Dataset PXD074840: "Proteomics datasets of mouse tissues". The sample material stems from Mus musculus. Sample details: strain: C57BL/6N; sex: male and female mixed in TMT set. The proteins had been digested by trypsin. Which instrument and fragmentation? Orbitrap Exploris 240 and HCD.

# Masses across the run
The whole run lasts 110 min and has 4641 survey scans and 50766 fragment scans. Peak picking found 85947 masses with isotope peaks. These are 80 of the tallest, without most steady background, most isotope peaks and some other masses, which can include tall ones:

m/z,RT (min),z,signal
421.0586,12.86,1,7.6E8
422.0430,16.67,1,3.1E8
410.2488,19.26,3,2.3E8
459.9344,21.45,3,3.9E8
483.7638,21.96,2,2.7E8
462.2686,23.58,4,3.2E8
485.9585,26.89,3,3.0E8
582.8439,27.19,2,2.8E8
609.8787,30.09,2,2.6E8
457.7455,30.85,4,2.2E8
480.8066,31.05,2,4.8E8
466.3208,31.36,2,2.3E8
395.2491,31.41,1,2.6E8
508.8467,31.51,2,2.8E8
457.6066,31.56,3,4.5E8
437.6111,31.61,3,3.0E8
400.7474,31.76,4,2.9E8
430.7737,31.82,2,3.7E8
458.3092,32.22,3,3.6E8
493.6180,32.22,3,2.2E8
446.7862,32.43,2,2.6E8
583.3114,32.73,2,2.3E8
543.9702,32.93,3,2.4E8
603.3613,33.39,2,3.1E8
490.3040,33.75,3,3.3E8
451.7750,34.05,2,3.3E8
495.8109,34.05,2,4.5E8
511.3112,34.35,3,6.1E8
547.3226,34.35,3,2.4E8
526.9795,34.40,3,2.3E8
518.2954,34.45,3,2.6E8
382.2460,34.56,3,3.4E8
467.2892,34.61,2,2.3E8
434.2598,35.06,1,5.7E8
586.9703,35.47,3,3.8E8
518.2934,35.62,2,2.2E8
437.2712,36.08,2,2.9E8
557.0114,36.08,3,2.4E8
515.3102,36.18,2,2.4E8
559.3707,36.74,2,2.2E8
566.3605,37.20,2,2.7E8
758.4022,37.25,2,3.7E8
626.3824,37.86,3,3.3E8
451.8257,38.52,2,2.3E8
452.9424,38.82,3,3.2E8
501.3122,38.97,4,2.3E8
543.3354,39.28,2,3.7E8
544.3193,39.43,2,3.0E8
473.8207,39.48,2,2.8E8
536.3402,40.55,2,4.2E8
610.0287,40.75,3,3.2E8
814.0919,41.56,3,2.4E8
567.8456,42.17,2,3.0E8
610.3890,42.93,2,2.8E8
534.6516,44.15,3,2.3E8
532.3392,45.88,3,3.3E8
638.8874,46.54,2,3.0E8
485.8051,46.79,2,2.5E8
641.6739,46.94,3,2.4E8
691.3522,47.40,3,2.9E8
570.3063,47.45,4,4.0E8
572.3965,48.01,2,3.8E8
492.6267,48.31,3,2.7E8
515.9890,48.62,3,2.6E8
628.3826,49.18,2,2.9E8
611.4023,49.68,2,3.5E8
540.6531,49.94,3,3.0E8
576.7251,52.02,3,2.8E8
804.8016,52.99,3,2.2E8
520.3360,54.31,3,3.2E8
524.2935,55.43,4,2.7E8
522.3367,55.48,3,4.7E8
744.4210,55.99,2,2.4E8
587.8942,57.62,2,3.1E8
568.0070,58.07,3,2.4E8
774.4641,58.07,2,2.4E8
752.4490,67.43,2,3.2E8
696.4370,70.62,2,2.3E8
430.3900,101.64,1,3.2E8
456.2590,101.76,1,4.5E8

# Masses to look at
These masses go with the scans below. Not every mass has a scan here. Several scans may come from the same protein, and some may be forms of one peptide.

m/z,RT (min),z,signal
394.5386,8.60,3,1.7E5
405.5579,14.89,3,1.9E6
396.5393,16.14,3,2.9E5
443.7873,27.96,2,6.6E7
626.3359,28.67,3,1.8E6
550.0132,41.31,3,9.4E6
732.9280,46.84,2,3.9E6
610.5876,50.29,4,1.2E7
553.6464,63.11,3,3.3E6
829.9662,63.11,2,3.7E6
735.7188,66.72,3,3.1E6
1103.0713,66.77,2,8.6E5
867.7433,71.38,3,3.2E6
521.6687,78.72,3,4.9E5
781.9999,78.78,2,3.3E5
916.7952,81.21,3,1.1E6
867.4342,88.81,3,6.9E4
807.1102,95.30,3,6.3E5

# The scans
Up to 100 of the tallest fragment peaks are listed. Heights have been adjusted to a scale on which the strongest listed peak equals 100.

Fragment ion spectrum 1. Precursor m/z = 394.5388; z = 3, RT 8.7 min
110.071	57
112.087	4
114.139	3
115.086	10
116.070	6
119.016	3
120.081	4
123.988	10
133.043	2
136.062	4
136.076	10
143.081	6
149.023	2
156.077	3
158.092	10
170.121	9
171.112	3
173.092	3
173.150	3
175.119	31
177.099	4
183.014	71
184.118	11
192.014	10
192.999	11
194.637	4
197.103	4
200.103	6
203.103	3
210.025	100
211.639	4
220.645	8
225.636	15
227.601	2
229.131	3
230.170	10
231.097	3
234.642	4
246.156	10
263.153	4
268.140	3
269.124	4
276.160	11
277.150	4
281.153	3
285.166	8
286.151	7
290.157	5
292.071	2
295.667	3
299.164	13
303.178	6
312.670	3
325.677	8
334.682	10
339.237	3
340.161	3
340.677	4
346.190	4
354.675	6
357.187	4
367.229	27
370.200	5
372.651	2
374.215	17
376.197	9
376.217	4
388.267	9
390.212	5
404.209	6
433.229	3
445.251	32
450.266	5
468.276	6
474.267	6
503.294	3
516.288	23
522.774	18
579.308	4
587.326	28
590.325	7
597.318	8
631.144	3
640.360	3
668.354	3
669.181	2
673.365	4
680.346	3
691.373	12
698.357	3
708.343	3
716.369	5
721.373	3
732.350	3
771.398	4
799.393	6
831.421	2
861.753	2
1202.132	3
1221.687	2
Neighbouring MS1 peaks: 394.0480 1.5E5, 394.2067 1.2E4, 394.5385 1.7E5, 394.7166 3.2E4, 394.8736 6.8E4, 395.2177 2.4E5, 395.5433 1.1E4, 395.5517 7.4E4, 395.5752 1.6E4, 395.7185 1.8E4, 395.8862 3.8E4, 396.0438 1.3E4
Proposed peptide: HGRVEEVEAR
Estimated confidence: 99%
Source protein: 5'-AMP-activated protein kinase catalytic subunit alpha-2 (Prkaa2, Q8BRK8)
Ion assignments:
110.071 imm. H
175.119 y1
522.774 y9(2+)
246.156 y2
158.092 y1-NH3
354.675 b6(2+)
474.267 y4
404.209 b7(2+)
290.157 b5(2+)
357.187 y3-H2O
112.087 imm. R-NH3
708.343 b6
732.350 y6
680.346 a6
433.229 b4-NH3
229.131 y2-NH3
831.421 y7

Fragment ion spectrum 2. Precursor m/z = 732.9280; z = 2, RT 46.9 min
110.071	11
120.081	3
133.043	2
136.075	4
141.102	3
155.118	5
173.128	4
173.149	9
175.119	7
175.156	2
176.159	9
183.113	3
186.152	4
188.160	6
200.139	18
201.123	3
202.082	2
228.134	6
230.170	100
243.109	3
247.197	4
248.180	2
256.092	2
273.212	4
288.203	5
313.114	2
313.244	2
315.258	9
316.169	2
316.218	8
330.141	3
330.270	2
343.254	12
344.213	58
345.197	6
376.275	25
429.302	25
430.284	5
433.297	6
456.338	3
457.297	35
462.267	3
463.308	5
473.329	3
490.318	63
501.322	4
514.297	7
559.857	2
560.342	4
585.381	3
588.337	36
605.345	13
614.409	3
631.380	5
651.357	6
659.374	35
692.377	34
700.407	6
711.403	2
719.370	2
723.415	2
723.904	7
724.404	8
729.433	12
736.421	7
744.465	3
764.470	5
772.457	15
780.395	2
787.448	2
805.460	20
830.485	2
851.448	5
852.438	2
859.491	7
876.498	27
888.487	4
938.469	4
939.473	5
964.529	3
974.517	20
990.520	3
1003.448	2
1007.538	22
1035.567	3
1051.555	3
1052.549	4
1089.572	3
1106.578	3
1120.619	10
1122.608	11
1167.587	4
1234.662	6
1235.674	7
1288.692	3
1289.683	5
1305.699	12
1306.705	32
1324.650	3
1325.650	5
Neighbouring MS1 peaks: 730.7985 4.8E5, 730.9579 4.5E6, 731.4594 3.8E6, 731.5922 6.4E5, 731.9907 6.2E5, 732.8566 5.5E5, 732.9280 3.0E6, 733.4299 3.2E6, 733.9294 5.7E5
Proposed peptide: [TMT6plex]-ISALDTC[Carbamidomethyl]VK[TMT6plex]
Estimated confidence: 90%
Source protein: Plasmalemma vesicle-associated protein (Plvap, Q91VC4)
Ion assignments:
230.170 intact tag
376.275 y1
729.433 b5
343.254 b1
1122.608 y8
315.258 a1
724.404 parent-NH3(2+)
736.421 y4
851.448 y5
430.284 b2
501.322 b3
990.520 b7
473.329 a3
1089.572 b8
614.409 b4
1035.567 y7
964.529 y6
830.485 b6
133.043 imm. C(cam)
Looks chimeric with: [TMT6plex]-NIMALSDGGK[TMT6plex] [z=2] - y2 433.297, b2 457.297, y3 490.318, b3 588.337, y4 605.345, b4 659.374, y5 692.377, b5 772.457, y6 805.460, b6 859.491, y7 876.498, b7 974.517, y8 1007.538, y9 1120.619

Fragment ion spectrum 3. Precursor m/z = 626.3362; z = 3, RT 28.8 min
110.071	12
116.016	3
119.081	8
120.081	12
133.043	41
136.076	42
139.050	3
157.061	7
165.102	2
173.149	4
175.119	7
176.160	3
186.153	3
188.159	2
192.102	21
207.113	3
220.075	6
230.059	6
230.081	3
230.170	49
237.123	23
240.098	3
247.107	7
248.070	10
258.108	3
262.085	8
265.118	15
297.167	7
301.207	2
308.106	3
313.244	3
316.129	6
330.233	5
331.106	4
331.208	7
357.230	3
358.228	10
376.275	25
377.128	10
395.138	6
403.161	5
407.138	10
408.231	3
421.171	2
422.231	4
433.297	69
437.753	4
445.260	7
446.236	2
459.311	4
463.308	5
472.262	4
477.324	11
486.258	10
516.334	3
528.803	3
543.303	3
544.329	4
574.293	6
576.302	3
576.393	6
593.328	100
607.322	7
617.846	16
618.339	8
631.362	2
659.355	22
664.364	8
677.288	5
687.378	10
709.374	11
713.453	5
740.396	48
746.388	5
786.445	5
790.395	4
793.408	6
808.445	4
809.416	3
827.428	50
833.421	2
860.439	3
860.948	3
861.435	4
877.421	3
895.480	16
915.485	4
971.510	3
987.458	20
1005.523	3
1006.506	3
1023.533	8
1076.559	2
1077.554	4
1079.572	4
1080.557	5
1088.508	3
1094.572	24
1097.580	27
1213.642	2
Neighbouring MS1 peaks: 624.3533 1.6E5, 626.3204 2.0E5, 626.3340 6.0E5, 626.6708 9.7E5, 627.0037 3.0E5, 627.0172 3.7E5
Proposed peptide: [TMT6plex]-RQAEEQLEAC[Carbamidomethyl]GK[TMT6plex]
Estimated confidence: 98%
Source protein: a variant or close relative of Plasmalemma vesicle-associated protein (Plvap, Q91VC4)
Ion assignments:
593.328 y3
433.297 y2
230.170 intact tag
133.043 imm. C(cam)
376.275 y1
486.258 b6(2+)
664.364 y4
297.167 y3(2+)
607.322 b8(2+)
793.408 y5
422.231 b5(2+)
971.510 b6
576.302 y3-NH3
1213.642 b8

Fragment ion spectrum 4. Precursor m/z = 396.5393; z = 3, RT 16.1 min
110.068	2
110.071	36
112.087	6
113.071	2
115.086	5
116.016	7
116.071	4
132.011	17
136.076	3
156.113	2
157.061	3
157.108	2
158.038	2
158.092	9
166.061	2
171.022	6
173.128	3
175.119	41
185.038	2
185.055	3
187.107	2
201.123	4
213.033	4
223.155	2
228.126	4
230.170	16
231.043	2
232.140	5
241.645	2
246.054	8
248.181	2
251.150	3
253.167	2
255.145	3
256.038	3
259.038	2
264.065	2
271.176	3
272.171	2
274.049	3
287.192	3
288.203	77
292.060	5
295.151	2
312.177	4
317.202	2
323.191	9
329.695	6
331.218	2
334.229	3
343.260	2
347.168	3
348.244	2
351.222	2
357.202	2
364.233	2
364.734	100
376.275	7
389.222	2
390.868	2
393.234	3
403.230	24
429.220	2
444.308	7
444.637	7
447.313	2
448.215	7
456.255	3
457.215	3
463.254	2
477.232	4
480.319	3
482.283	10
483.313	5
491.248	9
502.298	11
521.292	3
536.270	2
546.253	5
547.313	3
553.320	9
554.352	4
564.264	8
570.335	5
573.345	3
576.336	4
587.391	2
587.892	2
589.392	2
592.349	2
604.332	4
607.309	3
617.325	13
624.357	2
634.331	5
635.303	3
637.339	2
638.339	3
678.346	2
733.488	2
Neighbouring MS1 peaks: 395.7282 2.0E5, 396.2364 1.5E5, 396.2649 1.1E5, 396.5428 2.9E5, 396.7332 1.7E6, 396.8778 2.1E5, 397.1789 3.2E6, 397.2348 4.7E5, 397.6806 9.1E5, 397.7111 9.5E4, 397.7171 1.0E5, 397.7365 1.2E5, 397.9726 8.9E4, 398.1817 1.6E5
Proposed peptide: [TMT6plex]-SC[Carbamidomethyl]SAAGLHR
Estimated confidence: 90%
Source protein: 5'-AMP-activated protein kinase catalytic subunit alpha-2 (Prkaa2, Q8BRK8)
Ion assignments:
175.119 y1
110.071 imm. H
230.170 intact tag
482.283 y4
158.092 y1-NH3
553.320 y5
564.264 b3
112.087 imm. R-NH3
546.253 b3-H2O
477.232 b2
312.177 y2
635.303 b4
607.309 a4
317.202 b1
157.108 y1-H2O
536.270 a3
390.868 parent-NH3(3+)
241.645 y4(2+)
624.357 y6
295.151 y2-NH3

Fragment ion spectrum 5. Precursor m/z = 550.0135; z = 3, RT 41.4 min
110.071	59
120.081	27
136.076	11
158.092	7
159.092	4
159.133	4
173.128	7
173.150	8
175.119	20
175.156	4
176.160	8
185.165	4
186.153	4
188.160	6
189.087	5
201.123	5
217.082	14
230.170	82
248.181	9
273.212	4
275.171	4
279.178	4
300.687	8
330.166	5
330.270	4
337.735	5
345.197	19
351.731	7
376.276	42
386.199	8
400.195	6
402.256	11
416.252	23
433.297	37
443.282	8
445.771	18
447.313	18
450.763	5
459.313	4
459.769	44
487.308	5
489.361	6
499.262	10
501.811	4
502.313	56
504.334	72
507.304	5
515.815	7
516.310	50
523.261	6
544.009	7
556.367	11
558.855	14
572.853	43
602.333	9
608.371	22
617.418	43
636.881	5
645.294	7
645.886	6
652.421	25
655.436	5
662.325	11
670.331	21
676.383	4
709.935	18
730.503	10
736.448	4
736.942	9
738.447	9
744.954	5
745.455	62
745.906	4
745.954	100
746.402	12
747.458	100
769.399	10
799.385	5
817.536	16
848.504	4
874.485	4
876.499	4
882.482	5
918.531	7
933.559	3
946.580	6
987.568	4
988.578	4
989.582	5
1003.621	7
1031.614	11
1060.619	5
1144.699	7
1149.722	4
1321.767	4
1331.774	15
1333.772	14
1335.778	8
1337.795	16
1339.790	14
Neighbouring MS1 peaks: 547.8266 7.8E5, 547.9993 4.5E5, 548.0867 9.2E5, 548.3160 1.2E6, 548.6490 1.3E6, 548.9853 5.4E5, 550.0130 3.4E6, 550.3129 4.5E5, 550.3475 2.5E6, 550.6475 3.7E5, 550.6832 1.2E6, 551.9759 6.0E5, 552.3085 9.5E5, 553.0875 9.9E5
Proposed peptide: [TMT6plex]-DK[TMT6plex]ESLLAGK[TMT6plex]
Estimated confidence: 99%
Source protein: Plasmalemma vesicle-associated protein (Plvap, Q91VC4)
Ion assignments:
230.170 intact tag
504.334 y3
516.310 b5(2+)
459.769 b4(2+)
617.418 y4
572.853 b6(2+)
376.276 y1
433.297 y2
652.421 y8(2+)
416.252 b3(2+)
608.371 b7(2+)
345.197 b1
817.536 y6
1031.614 b5
730.503 y5
1144.699 b6
918.531 b4
351.731 b2(2+)
1003.621 a5
544.009 parent-H2O(3+)
946.580 y7
487.308 y3-NH3
330.166 int ESL
450.763 b4-H2O(2+)
636.881 b8(2+)
507.304 b5-H2O(2+)

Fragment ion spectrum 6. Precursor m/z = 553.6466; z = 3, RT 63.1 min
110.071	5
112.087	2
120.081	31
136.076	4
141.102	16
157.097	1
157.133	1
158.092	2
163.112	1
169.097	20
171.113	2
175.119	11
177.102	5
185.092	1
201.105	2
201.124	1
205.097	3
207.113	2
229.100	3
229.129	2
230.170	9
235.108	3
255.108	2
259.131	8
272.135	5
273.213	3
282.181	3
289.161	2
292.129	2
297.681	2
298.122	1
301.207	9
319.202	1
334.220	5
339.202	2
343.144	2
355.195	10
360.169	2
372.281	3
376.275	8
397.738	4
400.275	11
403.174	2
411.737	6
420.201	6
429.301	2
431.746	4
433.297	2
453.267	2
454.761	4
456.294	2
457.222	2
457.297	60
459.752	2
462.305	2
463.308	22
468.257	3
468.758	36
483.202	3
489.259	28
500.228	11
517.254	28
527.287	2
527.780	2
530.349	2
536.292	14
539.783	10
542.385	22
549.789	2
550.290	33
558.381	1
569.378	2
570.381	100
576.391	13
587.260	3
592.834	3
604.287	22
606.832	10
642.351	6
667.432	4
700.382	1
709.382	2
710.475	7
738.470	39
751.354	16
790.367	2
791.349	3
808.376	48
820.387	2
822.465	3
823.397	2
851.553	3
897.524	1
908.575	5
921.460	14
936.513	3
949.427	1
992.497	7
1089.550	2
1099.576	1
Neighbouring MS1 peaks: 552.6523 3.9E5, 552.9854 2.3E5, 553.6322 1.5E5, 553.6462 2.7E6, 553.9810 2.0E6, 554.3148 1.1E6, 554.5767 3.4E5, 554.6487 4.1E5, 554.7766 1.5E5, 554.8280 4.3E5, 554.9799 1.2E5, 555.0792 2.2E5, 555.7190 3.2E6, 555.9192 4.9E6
Proposed peptide: [TMT6plex]-AVGIPALGFSPMNR
Estimated confidence: 99%
Source protein: Aminoacylase-1 (Acy1, Q99JW2)
Ion assignments:
570.381 b4
457.297 b3
808.376 y7
738.470 b6
120.081 imm. F
517.254 y4
604.287 y5
542.385 a4
169.097 int PA
141.102 int PA-CO
751.354 y6
921.460 y8
175.119 y1
400.275 b2
500.228 y4-NH3
301.207 b1
230.170 intact tag
259.131 y4(2+)
710.475 a6
992.497 y9
420.201 y3
272.135 y2-NH3
908.575 b8
177.102 int GF-CO
667.432 b5
273.213 a1
851.553 b7
372.281 a2
587.260 y5-NH3
205.097 int GF
229.100 int PM
791.349 y7-NH3
235.108 int FS
282.181 int IPA
343.144 int PMN
1089.550 y10
289.161 y2
201.105 int PM-CO
339.202 int GIPA
158.092 y1-NH3
790.367 y7-H2O
292.129 int GFS
429.301 a3
207.113 int FS-CO
403.174 y3-NH3
171.113 int GI
112.087 imm. R-NH3
185.092 int SP
157.097 int VG
Looks chimeric with: [TMT6plex]-VAGHDINYLALSGVLSK[TMT6plex] [z=4] - y1 376.275, y2 463.308, y3 576.391, b5 709.382, b6 822.465, b7 936.513, b8 1099.576

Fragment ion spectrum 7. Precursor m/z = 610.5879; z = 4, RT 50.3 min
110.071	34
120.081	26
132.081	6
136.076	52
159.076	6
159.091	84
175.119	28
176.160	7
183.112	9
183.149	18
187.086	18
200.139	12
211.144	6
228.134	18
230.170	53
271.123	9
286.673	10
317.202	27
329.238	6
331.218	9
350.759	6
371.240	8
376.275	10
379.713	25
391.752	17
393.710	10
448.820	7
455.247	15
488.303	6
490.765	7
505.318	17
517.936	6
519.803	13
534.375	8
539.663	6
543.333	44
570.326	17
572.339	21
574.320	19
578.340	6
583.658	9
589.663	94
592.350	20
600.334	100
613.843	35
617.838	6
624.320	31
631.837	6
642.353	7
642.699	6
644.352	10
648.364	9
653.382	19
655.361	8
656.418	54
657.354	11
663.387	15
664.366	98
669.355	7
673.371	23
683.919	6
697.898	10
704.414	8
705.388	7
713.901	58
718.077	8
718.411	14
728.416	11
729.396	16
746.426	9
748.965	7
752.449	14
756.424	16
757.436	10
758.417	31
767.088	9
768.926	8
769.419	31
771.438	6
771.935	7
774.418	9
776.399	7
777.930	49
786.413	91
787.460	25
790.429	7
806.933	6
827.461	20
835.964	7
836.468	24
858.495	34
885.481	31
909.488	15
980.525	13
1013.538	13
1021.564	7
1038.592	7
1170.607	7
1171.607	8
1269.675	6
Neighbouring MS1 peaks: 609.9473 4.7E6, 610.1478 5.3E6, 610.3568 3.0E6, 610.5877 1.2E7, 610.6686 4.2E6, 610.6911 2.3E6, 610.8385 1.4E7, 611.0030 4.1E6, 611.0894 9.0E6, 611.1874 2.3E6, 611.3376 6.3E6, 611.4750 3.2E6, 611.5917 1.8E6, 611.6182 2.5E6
Proposed peptide: [TMT6plex]-SPWWVQVTSTGK[TMT6plex]PGHASR
Estimated confidence: 99%
Source protein: a variant or close relative of Aminoacylase-1 (Acy1, Q99JW2)
Ion assignments:
600.334 b3
664.366 y11(2+)
786.413 b4
159.091 imm. W
713.901 y12(2+)
230.170 intact tag
777.930 y13(2+)
613.843 y10(2+)
110.071 imm. H
758.417 a4
624.320 y6
769.419 y13-NH3(2+)
885.481 b5
175.119 y1
317.202 b1
572.339 a3
827.461 y14(2+)
228.134 int VQ
570.326 y9(2+)
1013.538 b6
519.803 y8(2+)
200.139 int VQ-CO
655.361 y11-H2O(2+)
768.926 y13-H2O(2+)
1021.564 y8-NH3
1038.592 y8
705.388 y12-NH3(2+)
159.076 int TG

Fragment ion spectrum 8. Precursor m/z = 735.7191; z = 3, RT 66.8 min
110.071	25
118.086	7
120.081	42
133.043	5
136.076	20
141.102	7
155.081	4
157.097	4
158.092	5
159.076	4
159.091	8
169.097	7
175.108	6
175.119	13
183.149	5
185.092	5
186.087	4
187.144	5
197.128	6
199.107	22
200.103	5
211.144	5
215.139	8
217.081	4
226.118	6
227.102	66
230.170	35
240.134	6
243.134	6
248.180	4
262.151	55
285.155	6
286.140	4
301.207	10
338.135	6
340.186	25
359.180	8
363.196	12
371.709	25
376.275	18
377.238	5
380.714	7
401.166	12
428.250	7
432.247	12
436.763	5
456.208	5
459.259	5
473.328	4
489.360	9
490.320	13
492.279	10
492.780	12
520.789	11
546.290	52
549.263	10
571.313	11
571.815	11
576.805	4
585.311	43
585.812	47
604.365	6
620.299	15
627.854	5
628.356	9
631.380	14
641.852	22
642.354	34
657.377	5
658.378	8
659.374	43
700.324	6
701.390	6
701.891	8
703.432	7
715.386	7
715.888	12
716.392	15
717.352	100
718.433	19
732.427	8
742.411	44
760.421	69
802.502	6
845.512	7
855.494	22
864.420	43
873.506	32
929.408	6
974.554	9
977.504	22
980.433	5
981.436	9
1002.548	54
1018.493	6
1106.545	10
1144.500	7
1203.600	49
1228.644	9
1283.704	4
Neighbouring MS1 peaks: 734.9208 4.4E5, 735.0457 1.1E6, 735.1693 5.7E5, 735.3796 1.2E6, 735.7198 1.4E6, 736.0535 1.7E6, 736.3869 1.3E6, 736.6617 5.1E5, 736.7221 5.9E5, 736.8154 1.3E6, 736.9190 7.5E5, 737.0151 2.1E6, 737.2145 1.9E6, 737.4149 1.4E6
Proposed peptide: [TMT6plex]-AMNLTLEPEIFPAATDSR
Estimated confidence: 99%
Source protein: Aminoacylase-1 (Acy1, Q99JW2)
Ion assignments:
717.352 y7
760.421 b5
227.102 int EP
262.151 y2
1002.548 b7
546.290 b3
1203.600 y11
742.411 b5-H2O
864.420 y8
659.374 b4
120.081 imm. F
230.170 intact tag
873.506 b6
340.186 int LEP
977.504 y9
855.494 b6-H2O
199.107 int EP-CO
620.299 y6
631.380 a4
175.119 y1
432.247 b2
549.263 y5
1106.545 y10
301.207 b1
1228.644 b9
974.554 a7
215.139 int LT
359.180 y7(2+)
732.427 a5
845.512 a6
141.102 int PA-CO
169.097 int PA
243.134 int LE
240.134 int PAA
197.128 int LT-H2O
700.324 y7-NH3
187.144 int LT-CO
456.208 int PAATD
158.092 y1-NH3
217.081 int TD

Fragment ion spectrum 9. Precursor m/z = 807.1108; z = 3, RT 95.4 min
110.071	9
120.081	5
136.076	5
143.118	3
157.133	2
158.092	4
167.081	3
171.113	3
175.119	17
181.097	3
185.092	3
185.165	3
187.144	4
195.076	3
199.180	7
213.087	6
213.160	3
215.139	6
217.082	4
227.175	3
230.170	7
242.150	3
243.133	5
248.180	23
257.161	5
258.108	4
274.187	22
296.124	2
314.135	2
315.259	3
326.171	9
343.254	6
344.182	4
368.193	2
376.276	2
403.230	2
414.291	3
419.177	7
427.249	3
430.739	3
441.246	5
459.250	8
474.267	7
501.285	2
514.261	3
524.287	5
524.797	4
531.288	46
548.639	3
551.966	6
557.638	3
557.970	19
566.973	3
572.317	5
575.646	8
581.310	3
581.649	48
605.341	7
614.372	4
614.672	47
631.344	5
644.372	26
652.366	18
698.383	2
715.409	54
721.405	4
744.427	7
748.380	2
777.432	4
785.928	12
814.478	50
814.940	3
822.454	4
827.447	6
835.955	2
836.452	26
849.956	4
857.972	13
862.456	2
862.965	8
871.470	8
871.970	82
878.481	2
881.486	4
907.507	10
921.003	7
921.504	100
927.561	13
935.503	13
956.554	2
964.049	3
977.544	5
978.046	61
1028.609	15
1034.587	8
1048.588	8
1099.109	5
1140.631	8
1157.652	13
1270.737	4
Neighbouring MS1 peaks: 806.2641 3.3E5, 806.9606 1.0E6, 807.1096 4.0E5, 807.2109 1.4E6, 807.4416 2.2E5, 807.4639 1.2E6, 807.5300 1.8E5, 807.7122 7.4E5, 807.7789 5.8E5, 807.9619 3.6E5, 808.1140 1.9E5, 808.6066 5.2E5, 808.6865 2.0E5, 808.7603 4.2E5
Proposed peptide: [TMT6plex]-GVDIYTGLLSALASVPTLPSES
Estimated confidence: 90%
Source protein: a variant or close relative of Aminoacylase-1 (Acy1, Q99JW2)
Ion assignments:
935.503 b7
907.507 a7
1048.588 b8
230.170 intact tag
419.177 y4
136.076 imm. Y
217.082 y2-H2O
777.432 b5
614.372 b4
878.481 b6
501.285 b3

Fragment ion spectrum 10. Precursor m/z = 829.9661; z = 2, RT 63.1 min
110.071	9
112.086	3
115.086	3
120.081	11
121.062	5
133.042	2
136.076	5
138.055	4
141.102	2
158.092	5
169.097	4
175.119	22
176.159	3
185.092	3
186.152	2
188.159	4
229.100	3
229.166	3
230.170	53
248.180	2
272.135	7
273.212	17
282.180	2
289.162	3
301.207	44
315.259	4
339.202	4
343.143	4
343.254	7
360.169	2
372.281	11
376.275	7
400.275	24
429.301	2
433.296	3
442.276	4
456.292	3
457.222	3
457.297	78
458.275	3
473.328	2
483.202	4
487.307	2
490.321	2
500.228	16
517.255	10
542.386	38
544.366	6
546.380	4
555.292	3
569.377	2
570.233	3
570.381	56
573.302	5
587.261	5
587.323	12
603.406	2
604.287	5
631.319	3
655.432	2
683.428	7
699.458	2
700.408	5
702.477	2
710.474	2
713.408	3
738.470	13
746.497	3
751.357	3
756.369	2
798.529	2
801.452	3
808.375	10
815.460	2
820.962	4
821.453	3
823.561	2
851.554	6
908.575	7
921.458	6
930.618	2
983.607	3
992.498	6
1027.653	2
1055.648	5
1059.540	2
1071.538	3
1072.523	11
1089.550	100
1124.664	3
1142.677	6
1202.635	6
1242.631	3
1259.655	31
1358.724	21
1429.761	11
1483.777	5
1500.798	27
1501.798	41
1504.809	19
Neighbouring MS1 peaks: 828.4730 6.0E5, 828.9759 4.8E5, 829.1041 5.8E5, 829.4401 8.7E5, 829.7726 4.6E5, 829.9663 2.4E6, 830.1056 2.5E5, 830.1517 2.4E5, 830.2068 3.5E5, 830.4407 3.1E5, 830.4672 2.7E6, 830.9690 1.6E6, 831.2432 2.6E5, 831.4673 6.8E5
Same neutral mass as scan 6, in a different charge state and at about the same time. Shared peaks include that scan's y2, y4, y5, y6, y7, y8, y9 and y10.
Proposed peptide: [TMT6plex]-AVGIPALGFSPMNR
Estimated confidence: 99%
Source protein: Aminoacylase-1 (Acy1, Q99JW2)
Ion assignments:
1089.550 y10
457.297 b3
570.381 b4
230.170 intact tag
301.207 b1
542.386 a4
1259.655 y12
400.275 b2
175.119 y1
1358.724 y13
273.212 a1
500.228 y4-NH3
738.470 b6
120.081 imm. F
372.281 a2
1072.523 y10-NH3
517.255 y4
808.375 y7
908.575 b8
272.135 y2-NH3
1202.635 y11
992.498 y9
921.458 y8
851.554 b7
1142.677 b10
604.287 y5
587.261 y5-NH3
1055.648 b9
573.302 int PALGFS
158.092 y1-NH3
169.097 int PA
339.202 int GIPA
343.143 int PMN
820.962 parent-H2O(2+)
229.100 int PM
821.453 parent-NH3(2+)
751.357 y6
185.092 int SP
289.162 y2
1242.631 y12-NH3
1071.538 y10-H2O
1124.664 b10-H2O
112.086 imm. R-NH3
710.474 a6
282.180 int IPA
1027.653 a9
429.301 a3
141.102 int PA-CO
823.561 a7

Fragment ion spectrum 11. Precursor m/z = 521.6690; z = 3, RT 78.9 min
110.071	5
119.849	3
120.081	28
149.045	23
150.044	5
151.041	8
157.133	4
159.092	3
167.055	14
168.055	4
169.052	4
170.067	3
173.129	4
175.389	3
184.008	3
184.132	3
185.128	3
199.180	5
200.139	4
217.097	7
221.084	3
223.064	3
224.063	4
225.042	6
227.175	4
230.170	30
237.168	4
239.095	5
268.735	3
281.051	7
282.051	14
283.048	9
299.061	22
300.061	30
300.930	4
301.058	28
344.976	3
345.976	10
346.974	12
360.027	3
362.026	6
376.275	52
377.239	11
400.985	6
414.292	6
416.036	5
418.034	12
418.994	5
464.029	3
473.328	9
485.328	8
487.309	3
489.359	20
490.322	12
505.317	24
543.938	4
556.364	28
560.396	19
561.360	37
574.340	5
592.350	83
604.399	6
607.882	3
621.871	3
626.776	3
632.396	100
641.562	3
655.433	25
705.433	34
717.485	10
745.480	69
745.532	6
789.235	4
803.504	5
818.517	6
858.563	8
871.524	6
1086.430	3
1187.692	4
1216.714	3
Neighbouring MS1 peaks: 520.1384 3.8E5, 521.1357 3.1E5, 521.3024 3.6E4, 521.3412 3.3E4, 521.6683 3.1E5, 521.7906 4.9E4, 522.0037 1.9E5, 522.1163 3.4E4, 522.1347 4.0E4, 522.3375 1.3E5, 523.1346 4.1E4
Proposed peptide: [TMT6plex]-FIAAIILSEK[TMT6plex]
Estimated confidence: 99%
Source protein: Plasmalemma vesicle-associated protein (Plvap, Q91VC4)
Ion assignments:
632.396 b4
592.350 y3
745.480 b5
376.275 y1
561.360 b3
705.433 y4
230.170 intact tag
120.081 imm. F
505.317 y2
490.322 b2
377.239 b1
717.485 a5
858.563 b6
604.399 a4
818.517 y5
199.180 int II-CO
574.340 y3-H2O
227.175 int II
157.133 int IA-CO
185.128 int IA
487.309 y2-H2O

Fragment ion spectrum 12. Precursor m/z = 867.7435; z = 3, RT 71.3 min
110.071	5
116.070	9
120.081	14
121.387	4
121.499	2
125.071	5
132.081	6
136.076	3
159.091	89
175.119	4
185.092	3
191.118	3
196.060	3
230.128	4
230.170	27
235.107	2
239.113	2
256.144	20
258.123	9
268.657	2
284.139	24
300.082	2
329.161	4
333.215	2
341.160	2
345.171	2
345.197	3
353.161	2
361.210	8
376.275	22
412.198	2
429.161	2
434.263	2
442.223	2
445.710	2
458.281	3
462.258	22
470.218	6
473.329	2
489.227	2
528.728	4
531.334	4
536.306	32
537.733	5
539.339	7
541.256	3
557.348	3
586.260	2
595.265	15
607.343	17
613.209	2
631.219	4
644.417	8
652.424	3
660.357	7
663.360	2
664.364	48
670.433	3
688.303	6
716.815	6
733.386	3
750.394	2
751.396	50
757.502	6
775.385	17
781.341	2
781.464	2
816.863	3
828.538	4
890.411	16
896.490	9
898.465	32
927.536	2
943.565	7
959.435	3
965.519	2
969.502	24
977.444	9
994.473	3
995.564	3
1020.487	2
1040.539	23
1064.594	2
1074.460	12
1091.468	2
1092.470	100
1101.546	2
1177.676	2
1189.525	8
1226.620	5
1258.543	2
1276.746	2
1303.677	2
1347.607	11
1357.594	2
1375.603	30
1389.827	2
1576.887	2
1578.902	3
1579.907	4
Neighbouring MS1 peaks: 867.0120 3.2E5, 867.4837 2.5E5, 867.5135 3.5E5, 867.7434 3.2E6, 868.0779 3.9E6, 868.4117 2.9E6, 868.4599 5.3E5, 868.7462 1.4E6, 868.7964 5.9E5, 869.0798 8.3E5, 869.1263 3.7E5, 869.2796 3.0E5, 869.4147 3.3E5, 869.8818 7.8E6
Proposed peptide: [TMT6plex]-MTPTDDSDPWWAAFSGAC[Carbamidomethyl]K[TMT6plex]
Estimated confidence: 99%
Source protein: Aminoacylase-1 (Acy1, Q99JW2)
Ion assignments:
1092.470 b8
159.091 imm. W
751.396 y5
664.364 y4
536.306 y2
898.465 y6
1375.603 b10
230.170 intact tag
969.502 y7
284.139 int PW
1040.539 y8
462.258 b2
376.275 y1
256.144 int PW-CO
607.343 y3
775.385 b5
890.411 b6
120.081 imm. F
1074.460 b8-H2O
1347.607 a10
977.444 b7
258.123 int WA
1189.525 b9
361.210 b1
660.357 b4
470.218 int PWW
1226.620 y9
329.161 int WAA
230.128 int WA-CO
631.219 int PTDDSD
541.256 int PWWA
959.435 b7-H2O
733.386 y5-H2O
429.161 int PTDD
235.107 int FS
1357.594 b10-H2O
434.263 a2
268.657 y2(2+)
333.215 a1

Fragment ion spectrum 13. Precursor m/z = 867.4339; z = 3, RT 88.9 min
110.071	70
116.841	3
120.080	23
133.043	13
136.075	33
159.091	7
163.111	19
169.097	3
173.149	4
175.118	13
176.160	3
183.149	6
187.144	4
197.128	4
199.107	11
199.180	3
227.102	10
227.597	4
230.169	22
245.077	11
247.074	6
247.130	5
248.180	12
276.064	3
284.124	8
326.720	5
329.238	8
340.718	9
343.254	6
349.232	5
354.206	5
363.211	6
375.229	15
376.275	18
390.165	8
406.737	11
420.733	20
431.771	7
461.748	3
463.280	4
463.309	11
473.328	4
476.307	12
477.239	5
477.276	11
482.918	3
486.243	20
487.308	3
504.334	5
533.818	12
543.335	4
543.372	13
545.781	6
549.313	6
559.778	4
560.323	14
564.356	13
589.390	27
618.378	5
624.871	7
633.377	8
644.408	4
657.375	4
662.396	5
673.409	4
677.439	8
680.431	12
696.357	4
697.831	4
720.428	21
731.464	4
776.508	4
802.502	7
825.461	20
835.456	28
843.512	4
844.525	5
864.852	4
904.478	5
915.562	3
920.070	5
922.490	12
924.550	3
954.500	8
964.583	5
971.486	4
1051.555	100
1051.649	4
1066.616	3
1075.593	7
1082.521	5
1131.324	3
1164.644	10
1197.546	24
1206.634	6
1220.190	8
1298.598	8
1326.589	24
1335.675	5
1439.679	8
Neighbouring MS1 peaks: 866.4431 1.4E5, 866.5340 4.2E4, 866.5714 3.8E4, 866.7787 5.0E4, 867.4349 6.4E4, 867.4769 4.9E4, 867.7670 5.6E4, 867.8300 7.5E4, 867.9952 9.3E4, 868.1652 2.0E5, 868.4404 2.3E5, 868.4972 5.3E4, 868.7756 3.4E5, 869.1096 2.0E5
Proposed peptide: [TMT6plex]-LGSHTMDFFEMC[Carbamidomethyl]ASLITALAR
Estimated confidence: 99%
Source protein: 5'-AMP-activated protein kinase catalytic subunit alpha-2 (Prkaa2, Q8BRK8)
Ion assignments:
110.071 imm. H
120.080 imm. F
230.169 intact tag
486.243 b7(2+)
175.118 y1
133.043 imm. C(cam)
1075.593 y10
343.254 b1
1206.634 y11
363.211 b5(2+)
1335.675 y12
354.206 b5-H2O(2+)
477.239 b7-H2O(2+)
844.525 y8
644.408 y6
697.831 b10(2+)
971.486 b7
559.778 b8(2+)
487.308 b3
915.562 y9

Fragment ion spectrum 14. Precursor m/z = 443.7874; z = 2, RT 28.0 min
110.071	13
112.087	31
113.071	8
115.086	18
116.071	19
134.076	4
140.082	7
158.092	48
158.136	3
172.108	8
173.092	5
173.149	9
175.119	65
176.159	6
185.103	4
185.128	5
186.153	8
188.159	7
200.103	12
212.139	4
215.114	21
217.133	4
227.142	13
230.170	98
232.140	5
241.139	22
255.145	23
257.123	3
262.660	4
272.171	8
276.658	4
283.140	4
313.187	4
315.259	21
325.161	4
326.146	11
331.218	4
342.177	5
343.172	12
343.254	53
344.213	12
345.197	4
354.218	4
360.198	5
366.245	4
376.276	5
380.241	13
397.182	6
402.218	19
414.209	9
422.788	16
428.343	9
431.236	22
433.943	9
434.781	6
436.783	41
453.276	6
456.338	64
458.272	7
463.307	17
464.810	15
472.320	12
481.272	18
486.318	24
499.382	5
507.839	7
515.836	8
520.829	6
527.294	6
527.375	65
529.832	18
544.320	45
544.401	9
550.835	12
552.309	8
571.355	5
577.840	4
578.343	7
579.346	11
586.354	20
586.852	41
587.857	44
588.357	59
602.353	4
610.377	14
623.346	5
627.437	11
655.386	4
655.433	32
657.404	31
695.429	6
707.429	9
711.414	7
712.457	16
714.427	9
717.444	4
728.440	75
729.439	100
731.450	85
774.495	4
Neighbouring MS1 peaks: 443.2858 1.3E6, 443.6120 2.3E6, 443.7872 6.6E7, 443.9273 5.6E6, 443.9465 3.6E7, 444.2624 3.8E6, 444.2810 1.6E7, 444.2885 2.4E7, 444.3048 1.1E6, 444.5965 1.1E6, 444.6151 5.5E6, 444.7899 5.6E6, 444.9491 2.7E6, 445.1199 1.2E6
Proposed peptide: no confident match

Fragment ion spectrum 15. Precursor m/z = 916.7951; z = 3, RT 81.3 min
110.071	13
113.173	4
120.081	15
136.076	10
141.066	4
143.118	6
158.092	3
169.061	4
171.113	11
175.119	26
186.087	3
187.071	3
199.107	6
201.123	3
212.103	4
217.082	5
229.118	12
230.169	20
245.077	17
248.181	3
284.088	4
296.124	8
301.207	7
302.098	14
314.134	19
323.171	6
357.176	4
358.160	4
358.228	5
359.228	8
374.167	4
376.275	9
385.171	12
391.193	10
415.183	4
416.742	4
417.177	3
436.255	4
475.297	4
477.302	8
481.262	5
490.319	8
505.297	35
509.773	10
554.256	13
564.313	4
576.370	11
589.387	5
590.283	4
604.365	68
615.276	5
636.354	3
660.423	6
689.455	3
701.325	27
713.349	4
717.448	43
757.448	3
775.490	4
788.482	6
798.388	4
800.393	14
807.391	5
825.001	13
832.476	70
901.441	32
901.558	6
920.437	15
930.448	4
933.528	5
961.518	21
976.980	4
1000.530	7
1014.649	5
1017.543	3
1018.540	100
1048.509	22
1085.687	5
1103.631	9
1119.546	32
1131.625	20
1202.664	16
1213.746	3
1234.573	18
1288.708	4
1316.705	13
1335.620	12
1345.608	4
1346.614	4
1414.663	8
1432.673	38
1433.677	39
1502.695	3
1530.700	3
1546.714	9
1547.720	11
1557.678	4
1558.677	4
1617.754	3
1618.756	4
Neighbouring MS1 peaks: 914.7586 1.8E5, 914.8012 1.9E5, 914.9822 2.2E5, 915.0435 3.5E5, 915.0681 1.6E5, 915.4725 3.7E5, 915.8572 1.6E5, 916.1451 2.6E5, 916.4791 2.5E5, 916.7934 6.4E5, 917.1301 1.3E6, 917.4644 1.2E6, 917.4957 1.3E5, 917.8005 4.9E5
Proposed peptide: [TMT6plex]-AGFVLDEGLANPTDAFTVFYSER
Estimated confidence: 99%
Source protein: a variant or close relative of Aminoacylase-1 (Acy1, Q99JW2)
Ion assignments:
1018.540 b8
832.476 b6
604.365 b4
717.448 b5
1433.677 y12 13C
1432.673 y12
505.297 b3
1119.546 y9
901.441 y7
701.325 y5
175.119 y1
1048.509 y8
961.518 b7
1131.625 b9
230.169 intact tag
314.134 int PTD
1234.573 y10
245.077 int DE
1202.664 b10
120.081 imm. F
302.098 int DEG
800.393 y6
1316.705 b11
554.256 y4
1335.620 y11
229.118 int LD
385.171 int PTDA
1547.720 y13 13C
576.370 a4
171.113 int GL
136.076 imm. Y
391.193 y3
1103.631 a9
1546.714 y13
296.124 int PTD-H2O
477.302 a3
1414.663 y12-H2O
1000.530 b8-H2O
301.207 b1
199.107 int PT
143.118 int GL-CO
358.228 b2
217.082 int TD
933.528 a7
1618.756 y14 13C
212.103 int NP
415.183 int LDEG
358.160 int LDE
374.167 y3-NH3
169.061 int EG-H2O
284.088 int DEG-H2O
1288.708 a11
158.092 y1-NH3
201.123 int TV
186.087 int AN
689.455 a5
1617.754 y14
187.071 int EG

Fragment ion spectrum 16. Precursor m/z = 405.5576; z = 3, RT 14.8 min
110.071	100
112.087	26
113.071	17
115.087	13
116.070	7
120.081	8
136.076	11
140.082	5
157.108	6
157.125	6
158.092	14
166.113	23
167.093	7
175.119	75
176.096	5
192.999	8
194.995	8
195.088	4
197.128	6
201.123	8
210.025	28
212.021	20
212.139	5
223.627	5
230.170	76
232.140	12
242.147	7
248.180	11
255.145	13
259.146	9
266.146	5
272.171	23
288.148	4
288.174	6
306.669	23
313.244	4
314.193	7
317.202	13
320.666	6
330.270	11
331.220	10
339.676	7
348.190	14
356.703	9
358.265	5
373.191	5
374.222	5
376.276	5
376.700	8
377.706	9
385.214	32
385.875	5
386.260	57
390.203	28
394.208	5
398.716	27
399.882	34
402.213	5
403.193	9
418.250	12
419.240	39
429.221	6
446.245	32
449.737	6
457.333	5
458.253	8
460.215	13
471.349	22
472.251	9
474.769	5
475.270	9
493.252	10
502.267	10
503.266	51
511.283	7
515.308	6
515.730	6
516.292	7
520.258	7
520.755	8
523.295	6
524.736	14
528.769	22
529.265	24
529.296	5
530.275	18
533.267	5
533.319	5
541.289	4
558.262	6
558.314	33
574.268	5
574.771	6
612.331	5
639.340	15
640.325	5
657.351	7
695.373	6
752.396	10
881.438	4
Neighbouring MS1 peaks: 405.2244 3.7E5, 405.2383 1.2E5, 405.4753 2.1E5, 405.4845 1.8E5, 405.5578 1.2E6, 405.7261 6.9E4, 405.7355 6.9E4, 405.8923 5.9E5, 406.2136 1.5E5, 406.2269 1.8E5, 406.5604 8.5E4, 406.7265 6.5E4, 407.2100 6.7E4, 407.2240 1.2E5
Proposed peptide: [TMT6plex]-SEGHRFPR
Estimated confidence: 99%
Source protein: Aminoacylase-1 (Acy1, Q99JW2)
Ion assignments:
110.071 imm. H
230.170 intact tag
175.119 y1
503.266 b3
419.240 y3
399.882 parent-NH3(3+)
558.314 y4-NH3
446.245 b2
385.214 y6(2+)
390.203 b5-NH3(2+)
398.716 b5(2+)
112.087 imm. R-NH3
272.171 y2
348.190 y5-NH3(2+)
158.092 y1-NH3
255.145 y2-NH3
317.202 b1
418.250 a2
752.396 y6-NH3
356.703 y5(2+)
475.270 a3
472.251 b6(2+)
376.700 y6-NH3(2+)
120.081 imm. F
167.093 int GH-CO
157.108 y1-H2O
695.373 y5-NH3
288.174 y4(2+)
320.666 b4(2+)
449.737 y7(2+)
612.331 a4
402.213 y3-NH3
640.325 b4
881.438 y7-NH3
195.088 int GH

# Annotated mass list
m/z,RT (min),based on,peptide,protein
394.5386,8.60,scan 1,HGRVEEVEAR,Prkaa2
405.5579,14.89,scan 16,[TMT6plex]-SEGHRFPR,Acy1
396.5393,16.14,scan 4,[TMT6plex]-SC[Carbamidomethyl]SAAGLHR,Prkaa2
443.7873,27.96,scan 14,unassigned,-
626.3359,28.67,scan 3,[TMT6plex]-RQAEEQLEAC[Carbamidomethyl]GK[TMT6plex],a variant or close relative of Plvap
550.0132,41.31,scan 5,[TMT6plex]-DK[TMT6plex]ESLLAGK[TMT6plex],Plvap
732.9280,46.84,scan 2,[TMT6plex]-ISALDTC[Carbamidomethyl]VK[TMT6plex],Plvap
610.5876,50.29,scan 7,[TMT6plex]-SPWWVQVTSTGK[TMT6plex]PGHASR,a variant or close relative of Acy1
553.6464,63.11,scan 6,[TMT6plex]-AVGIPALGFSPMNR,Acy1
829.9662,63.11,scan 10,[TMT6plex]-AVGIPALGFSPMNR,Acy1
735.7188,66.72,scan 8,[TMT6plex]-AMNLTLEPEIFPAATDSR,Acy1
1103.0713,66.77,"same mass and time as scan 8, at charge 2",[TMT6plex]-AMNLTLEPEIFPAATDSR,Acy1
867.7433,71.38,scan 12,[TMT6plex]-MTPTDDSDPWWAAFSGAC[Carbamidomethyl]K[TMT6plex],Acy1
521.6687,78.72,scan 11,[TMT6plex]-FIAAIILSEK[TMT6plex],Plvap
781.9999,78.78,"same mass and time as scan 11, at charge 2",[TMT6plex]-FIAAIILSEK[TMT6plex],Plvap
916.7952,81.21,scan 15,[TMT6plex]-AGFVLDEGLANPTDAFTVFYSER,a variant or close relative of Acy1
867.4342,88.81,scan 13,[TMT6plex]-LGSHTMDFFEMC[Carbamidomethyl]ASLITALAR,Prkaa2
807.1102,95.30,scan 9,[TMT6plex]-GVDIYTGLLSALASVPTLPSES,a variant or close relative of Acy1

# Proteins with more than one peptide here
- Scans 1, 4 and 13: 3 peptides of 5'-AMP-activated protein kinase catalytic subunit alpha-2 (Prkaa2, Q8BRK8). These scans cover residues 108-117, 489-497 and 532-552 of its 552 residues.
- Scans 2, 3, 5 and 11: 4 peptides of Plasmalemma vesicle-associated protein (Plvap, Q91VC4) or of its close relatives.
- Scans 6, 7, 8, 9, 10, 12, 15 and 16: 7 peptides of Aminoacylase-1 (Acy1, Q99JW2) or of its close relatives.